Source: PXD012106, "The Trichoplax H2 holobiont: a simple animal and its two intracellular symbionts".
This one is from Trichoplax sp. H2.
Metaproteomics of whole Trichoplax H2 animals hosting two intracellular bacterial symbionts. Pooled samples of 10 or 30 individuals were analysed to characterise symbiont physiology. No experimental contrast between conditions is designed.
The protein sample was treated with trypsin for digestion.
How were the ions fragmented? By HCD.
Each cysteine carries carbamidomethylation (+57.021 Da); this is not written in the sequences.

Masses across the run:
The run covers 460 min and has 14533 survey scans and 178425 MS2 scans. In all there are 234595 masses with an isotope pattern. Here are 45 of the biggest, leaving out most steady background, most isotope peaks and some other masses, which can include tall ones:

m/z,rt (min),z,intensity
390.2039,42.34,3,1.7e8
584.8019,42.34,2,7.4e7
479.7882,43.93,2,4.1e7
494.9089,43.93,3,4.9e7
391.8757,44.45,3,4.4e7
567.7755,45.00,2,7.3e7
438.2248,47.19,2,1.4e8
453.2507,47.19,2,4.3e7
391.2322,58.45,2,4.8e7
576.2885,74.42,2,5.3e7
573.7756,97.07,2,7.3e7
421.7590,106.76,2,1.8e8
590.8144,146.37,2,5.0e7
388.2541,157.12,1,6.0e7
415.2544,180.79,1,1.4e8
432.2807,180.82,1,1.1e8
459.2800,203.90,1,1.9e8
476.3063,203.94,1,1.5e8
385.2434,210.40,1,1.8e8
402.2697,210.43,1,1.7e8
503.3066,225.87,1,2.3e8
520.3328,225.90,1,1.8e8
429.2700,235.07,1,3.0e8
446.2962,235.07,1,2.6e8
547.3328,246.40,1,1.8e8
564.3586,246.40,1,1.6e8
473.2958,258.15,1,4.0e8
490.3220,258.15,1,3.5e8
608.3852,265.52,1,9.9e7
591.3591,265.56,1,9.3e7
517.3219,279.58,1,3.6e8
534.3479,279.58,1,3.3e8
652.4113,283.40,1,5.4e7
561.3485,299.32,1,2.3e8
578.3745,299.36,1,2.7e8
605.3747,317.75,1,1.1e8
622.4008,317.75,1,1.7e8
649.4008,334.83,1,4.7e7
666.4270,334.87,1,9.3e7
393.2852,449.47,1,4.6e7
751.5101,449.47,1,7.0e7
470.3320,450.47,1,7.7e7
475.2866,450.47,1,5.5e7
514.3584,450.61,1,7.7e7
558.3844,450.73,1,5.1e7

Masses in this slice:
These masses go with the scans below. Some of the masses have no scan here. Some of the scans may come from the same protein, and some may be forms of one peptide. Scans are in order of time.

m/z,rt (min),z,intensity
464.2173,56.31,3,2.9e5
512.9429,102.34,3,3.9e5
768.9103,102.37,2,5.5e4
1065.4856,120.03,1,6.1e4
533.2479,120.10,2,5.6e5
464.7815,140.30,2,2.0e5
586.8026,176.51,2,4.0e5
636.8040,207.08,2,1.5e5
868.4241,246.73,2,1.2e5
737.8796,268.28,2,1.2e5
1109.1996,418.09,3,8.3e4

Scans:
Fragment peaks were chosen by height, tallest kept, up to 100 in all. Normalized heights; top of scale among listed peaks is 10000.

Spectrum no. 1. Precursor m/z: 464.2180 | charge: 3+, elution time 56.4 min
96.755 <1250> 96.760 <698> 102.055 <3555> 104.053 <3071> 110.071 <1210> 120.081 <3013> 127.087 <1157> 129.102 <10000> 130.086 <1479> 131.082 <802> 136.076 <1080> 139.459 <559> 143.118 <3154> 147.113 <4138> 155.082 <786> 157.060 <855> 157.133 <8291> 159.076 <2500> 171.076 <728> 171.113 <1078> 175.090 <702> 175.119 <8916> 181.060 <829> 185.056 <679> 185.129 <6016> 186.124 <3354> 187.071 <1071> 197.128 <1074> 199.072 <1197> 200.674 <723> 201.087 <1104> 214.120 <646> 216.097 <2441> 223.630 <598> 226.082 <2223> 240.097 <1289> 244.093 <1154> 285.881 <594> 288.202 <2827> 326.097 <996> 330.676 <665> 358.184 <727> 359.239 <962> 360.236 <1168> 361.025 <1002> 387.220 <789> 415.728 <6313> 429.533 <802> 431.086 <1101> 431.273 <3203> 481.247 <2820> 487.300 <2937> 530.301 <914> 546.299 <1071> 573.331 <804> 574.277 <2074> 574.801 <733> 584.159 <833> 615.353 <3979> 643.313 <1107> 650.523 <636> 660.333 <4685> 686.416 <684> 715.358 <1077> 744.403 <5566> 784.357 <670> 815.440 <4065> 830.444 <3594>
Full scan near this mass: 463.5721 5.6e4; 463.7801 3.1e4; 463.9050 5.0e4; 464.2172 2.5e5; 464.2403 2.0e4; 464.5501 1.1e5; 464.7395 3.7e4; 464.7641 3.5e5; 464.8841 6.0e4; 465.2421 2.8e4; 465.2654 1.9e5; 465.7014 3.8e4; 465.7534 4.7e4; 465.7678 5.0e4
Interpreted peaks:
- 175.119: y1
- 360.236: y3
- 431.273: y4
- 546.299: y5
- 330.676: y6++
- 387.220: y7++
- 830.444: y8
- 415.728: y8++
- 481.247: y9++
- 574.277: y11++
- 244.093: b2
- 643.313: y6-NH3
- 226.082: b2-H2O
- 216.097: a2
- 102.055: imm. E
- 104.053: imm. M
Rank 1: NEDAMGLNDAGKR
Probability: 99%

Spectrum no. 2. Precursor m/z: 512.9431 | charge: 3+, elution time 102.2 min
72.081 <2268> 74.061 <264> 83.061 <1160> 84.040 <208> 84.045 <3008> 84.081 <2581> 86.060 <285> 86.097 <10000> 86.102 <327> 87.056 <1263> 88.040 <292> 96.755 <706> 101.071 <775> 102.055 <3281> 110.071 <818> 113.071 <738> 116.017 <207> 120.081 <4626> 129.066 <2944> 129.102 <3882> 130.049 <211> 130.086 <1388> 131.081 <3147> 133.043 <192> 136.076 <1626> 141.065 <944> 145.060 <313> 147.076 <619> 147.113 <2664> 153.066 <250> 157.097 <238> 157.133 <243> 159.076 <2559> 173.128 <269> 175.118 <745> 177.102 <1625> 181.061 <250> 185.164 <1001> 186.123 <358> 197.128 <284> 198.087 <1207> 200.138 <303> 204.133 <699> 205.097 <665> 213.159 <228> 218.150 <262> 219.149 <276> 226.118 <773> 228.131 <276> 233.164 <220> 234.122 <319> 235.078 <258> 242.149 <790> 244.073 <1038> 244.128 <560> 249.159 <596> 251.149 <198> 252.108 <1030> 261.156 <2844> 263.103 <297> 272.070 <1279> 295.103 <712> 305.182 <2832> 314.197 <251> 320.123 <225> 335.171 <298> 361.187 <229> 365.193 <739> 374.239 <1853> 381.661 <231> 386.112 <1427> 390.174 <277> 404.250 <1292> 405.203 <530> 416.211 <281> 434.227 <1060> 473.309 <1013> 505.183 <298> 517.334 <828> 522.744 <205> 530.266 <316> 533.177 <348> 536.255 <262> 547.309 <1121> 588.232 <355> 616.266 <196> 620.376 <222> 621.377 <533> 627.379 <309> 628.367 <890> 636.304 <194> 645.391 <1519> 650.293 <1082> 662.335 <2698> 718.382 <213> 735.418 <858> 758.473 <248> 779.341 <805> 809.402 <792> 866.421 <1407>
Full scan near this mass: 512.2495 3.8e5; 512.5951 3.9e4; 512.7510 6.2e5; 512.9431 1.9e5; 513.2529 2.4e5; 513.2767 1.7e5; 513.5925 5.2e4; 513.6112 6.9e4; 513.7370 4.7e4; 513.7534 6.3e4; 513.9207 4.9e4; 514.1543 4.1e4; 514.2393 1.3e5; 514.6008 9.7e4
Interpreted peaks:
- 147.113: y1
- 74.061: y1++
- 218.150: y2
- 305.182: y3
- 404.250: y4
- 517.334: y5
- 645.391: y6
- 758.473: y7
- 252.108: b2
- 365.193: b3
- 536.255: b5
- 650.293: b6
- 779.341: b7
- 390.174: b7++
- 129.102: y1-H2O
- 130.086: y1-NH3
- 200.138: y2-H2O
- 627.379: y6-H2O
- 628.367: y6-NH3
- 314.197: y6-H2O++
- 381.661: b7-NH3++
- 87.056: a1
- 72.081: imm. V
- 84.045: imm. E-H2O
- 84.081: imm. K-NH3
- 86.097: imm. L/I
- 101.071: imm. Q
- 102.055: imm. E
- 110.071: imm. H
Rank 1: NHIGNNEIQIVSAK
Probability: 99%
Further peaks fit a co-eluting peptide: ASGFDIETGK [z=2] - b2 159.076, y2 204.133, y4 434.227, y5 547.309, y6 662.335, y7 809.402, y8 866.421

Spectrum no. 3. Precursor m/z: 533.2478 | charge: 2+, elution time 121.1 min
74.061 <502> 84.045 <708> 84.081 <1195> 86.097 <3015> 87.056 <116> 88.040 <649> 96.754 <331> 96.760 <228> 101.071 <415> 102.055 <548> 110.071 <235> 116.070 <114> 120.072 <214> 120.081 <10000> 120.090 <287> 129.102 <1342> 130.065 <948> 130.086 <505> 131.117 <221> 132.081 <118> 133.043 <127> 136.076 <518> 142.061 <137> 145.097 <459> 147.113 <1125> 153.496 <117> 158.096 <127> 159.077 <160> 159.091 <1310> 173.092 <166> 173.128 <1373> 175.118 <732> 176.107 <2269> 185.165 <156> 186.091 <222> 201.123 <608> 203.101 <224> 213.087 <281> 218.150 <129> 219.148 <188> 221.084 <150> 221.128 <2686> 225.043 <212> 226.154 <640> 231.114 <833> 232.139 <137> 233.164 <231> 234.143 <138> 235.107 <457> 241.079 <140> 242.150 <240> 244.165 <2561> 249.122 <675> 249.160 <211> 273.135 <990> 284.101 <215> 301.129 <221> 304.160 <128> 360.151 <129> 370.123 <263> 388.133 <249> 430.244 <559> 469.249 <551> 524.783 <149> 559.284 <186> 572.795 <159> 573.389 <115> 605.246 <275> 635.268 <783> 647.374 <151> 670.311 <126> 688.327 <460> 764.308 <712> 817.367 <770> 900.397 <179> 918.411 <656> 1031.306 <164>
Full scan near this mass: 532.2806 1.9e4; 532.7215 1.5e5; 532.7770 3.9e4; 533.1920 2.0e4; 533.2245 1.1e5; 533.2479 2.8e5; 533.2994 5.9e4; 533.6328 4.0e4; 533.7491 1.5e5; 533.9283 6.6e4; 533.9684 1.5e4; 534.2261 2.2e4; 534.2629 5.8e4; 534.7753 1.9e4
Interpreted peaks:
- 147.113: y1
- 244.165: y2
- 430.244: y3
- 559.284: y4
- 688.327: y5
- 817.367: y6
- 918.411: y7
- 249.122: b2
- 129.102: y1-H2O
- 130.086: y1-NH3
- 226.154: y2-H2O
- 670.311: y5-H2O
- 900.397: y7-H2O
- 231.114: b2-H2O
- 360.151: b3-H2O
- 221.128: a2
- 370.123: int(EEE-H2O)
- 388.133: int(EEE)
- 74.061: imm. T
- 84.045: imm. E-H2O
- 84.081: imm. K-NH3
- 102.055: imm. E
- 120.081: imm. F
- 159.091: imm. W
Rank 1: FTEEEWPK
Probability: 99%

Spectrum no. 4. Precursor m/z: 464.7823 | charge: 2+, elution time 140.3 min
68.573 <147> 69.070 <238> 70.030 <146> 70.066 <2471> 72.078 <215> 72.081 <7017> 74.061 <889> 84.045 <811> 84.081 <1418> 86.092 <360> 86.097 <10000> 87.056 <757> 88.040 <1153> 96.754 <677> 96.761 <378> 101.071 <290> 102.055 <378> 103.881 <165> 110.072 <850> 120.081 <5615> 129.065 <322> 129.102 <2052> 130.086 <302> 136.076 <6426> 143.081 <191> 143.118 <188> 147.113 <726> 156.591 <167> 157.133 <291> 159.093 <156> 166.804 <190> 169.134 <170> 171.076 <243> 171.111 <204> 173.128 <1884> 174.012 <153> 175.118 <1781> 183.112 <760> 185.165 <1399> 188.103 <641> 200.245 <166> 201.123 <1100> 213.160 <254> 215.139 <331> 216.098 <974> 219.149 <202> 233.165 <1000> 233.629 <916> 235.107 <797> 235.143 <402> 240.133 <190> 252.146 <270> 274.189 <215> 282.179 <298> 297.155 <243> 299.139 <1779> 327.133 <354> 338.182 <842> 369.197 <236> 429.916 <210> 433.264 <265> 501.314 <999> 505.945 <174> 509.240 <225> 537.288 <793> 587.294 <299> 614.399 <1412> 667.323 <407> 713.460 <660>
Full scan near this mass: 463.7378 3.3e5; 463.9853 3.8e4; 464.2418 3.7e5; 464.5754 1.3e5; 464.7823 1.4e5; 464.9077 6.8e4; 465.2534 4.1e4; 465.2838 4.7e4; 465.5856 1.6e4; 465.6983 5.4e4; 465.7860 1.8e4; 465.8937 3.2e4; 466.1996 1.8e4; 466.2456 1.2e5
Interpreted peaks:
- 175.118: y1
- 274.189: y2
- 614.399: y6
- 201.123: b2
- 183.112: b2-H2O
- 297.155: b3-H2O
- 173.128: a2
- 72.081: imm. V
- 86.097: imm. L/I
- 87.056: imm. N
Rank 1: SLNGIGIVR
Probability: 30%
Alternative assignments: NTVLNIVR, 30%

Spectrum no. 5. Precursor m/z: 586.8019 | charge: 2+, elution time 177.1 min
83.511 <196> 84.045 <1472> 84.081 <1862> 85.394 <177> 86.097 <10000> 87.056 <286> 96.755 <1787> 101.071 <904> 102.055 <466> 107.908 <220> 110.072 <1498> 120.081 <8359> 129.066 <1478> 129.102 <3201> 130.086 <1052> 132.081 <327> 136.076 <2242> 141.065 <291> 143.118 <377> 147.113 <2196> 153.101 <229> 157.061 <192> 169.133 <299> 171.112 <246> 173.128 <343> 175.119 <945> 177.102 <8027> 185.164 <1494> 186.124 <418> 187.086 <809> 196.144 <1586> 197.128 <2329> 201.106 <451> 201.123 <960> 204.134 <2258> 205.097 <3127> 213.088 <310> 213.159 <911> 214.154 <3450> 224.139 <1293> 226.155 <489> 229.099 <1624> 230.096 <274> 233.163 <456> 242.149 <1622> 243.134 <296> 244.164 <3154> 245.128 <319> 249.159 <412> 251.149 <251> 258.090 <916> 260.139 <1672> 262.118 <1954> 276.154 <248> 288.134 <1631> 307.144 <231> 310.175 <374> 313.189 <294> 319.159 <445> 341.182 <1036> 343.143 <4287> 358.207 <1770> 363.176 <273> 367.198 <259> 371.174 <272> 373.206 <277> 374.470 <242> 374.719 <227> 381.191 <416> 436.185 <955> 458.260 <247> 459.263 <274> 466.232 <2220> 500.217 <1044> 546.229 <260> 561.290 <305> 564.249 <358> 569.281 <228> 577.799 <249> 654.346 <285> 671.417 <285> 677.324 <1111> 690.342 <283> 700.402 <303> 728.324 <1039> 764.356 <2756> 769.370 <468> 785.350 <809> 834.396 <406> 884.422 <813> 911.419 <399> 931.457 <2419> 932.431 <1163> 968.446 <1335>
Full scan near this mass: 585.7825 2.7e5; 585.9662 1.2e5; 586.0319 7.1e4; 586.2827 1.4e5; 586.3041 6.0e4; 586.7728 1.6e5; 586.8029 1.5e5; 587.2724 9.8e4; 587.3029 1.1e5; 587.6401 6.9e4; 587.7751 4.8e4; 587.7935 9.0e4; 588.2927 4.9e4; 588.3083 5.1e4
Interpreted peaks:
- 147.113: y1
- 204.134: y2
- 319.159: y3
- 561.290: y5
- 834.396: y7
- 931.457: y8
- 466.232: y8++
- 242.149: b2
- 129.102: y1-H2O
- 130.086: y1-NH3
- 186.124: y2-H2O
- 224.139: b2-H2O
- 101.071: a1
- 214.154: a2
- 577.799: precursor-H2O++
- 371.174: int(LPC)
- 500.217: int(PCLE)
- 728.324: int(PCLEID)
- 84.045: imm. E-H2O
- 84.081: imm. K-NH3
- 86.097: imm. L/I
- 102.055: imm. E
Rank 1: QLPCLEIDGK
Probability: 99%
Further peaks fit a co-eluting peptide: GFGFSLQCEK [z=2] - b2 205.097, b3 262.118, y2 276.154, y3 436.185, y5 677.324, y6 764.356, y8 968.446

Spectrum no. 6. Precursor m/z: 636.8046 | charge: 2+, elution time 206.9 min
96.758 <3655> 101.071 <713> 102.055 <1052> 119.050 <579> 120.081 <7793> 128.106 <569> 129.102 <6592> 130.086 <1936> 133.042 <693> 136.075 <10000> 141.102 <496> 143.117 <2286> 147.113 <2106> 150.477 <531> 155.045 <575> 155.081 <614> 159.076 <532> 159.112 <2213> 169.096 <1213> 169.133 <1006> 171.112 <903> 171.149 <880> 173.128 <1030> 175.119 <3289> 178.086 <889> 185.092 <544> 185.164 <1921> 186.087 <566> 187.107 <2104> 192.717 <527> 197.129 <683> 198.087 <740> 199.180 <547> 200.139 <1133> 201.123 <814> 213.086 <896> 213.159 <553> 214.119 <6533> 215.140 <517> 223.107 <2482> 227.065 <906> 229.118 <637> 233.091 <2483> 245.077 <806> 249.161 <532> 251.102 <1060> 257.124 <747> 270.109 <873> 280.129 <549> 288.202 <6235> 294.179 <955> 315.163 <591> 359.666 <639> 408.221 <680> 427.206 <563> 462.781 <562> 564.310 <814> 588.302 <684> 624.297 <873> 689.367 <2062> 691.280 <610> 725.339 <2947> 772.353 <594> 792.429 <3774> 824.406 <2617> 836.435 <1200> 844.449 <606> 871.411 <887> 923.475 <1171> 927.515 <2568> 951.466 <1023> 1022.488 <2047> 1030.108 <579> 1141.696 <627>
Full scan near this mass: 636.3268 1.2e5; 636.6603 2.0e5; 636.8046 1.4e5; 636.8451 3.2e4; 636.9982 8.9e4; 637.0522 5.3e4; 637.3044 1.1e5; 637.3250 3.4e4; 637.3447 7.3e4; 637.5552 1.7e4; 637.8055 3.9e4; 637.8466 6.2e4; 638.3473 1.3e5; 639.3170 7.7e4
Interpreted peaks:
- 175.119: y1
- 288.202: y2
- 689.367: y5
- 836.435: y6
- 951.466: y7
- 251.102: b2
- 233.091: b2-H2O
- 223.107: a2
- 101.071: imm. Q
- 120.081: imm. F
- 133.042: imm. C(cam)
- 136.075: imm. Y
Rank 1: YSADFCQLIR
Probability: 99%

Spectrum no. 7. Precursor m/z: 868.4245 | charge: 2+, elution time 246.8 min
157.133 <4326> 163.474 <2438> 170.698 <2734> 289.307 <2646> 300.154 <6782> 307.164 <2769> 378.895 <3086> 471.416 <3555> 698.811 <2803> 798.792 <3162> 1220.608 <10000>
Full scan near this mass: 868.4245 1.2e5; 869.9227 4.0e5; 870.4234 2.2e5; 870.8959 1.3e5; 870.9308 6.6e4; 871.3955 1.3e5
Interpreted peaks: -
Rank 1: no confident match

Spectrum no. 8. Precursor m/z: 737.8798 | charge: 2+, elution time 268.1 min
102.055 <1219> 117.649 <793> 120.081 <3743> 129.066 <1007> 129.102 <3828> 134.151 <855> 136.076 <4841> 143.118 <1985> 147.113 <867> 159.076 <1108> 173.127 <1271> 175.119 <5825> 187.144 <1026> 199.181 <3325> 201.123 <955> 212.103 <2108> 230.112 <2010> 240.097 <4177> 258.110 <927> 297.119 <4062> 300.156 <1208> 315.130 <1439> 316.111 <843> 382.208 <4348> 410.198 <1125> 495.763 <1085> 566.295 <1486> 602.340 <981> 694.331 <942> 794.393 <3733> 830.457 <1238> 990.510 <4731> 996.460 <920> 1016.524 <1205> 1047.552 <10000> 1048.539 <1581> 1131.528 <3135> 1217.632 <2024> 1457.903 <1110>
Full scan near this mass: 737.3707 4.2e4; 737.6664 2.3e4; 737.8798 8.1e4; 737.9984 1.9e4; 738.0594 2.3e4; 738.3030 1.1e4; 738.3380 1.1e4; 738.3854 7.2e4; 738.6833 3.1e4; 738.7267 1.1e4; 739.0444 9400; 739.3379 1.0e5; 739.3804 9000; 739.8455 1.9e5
Interpreted peaks:
- 175.119: y1
- 566.295: y4
- 794.393: y6
- 990.510: y8
- 495.763: y8++
- 1047.552: y9
- 1217.632: y11
- 258.110: b2
- 315.130: b3
- 240.097: b2-H2O
- 297.119: b3-H2O
- 410.198: b4-H2O
- 102.055: a1
- 230.112: a2
- 136.076: imm. Y
Rank 1: EQGIGPVLDYLDR
Probability: 99%

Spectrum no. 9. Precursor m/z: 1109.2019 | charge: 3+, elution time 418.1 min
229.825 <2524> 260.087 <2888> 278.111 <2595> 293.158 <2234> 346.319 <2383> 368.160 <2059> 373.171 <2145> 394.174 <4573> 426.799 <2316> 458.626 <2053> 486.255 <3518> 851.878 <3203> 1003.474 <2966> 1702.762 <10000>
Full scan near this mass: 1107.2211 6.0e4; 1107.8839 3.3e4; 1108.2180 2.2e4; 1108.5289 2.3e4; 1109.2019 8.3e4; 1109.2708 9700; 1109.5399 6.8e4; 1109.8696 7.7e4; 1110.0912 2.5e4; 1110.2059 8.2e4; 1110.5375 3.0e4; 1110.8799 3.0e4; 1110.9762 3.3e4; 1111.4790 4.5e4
Interpreted peaks:
- 394.174: y3
- 1702.762: y14
- 851.878: y14++
- 260.087: b3
- 373.171: b4
- 486.255: b5
Rank 1: SDGLIFPTIANLYFAPFSDESLYIEQSCK
Probability: 60%

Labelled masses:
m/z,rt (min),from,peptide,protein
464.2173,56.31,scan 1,NEDAMGLNDAGKR,Serine/threonine kinase-like domain-containing protein STKLD1 (B3RNI9)
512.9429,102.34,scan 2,NHIGNNEIQIVSAK,Serine/threonine kinase-like domain-containing protein STKLD1 (B3RNI9)
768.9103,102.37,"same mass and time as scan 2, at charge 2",NHIGNNEIQIVSAK,Serine/threonine kinase-like domain-containing protein STKLD1 (B3RNI9)
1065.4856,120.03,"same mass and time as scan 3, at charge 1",FTEEEWPK,Glutathione transferase (B3S2F5)
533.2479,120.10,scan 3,FTEEEWPK,Glutathione transferase (B3S2F5)
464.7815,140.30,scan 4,SLNGIGIVR (only a guess),-
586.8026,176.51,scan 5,QLPCLEIDGK,Glutathione transferase (B3S2F5)
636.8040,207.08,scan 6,YSADFCQLIR,Serine/threonine kinase-like domain-containing protein STKLD1 (B3RNI9)
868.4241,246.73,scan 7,unknown,-
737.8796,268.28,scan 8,EQGIGPVLDYLDR,Serine/threonine kinase-like domain-containing protein STKLD1 (B3RNI9)
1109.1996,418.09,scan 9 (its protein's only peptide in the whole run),SDGLIFPTIANLYFAPFSDESLYIEQSCK (uncertain),"type I protein arginine methyltransferase (B3S2L1), if the peptide is right (rests on one peptide)"

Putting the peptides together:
- Scans 1, 2, 6 and 8: 4 peptides of Serine/threonine kinase-like domain-containing protein STKLD1 (TRIADDRAFT_63635, B3RNI9, Trichoplax adhaerens). These scans cover residues 186-195, 242-254, 275-287 and 295-308 of its 577 residues.
- Scans 3 and 5: 2 peptides of Glutathione transferase (TRIADDRAFT_58007, B3S2F5, Trichoplax adhaerens). These scans cover residues 34-41 and 52-61 of its 204 residues.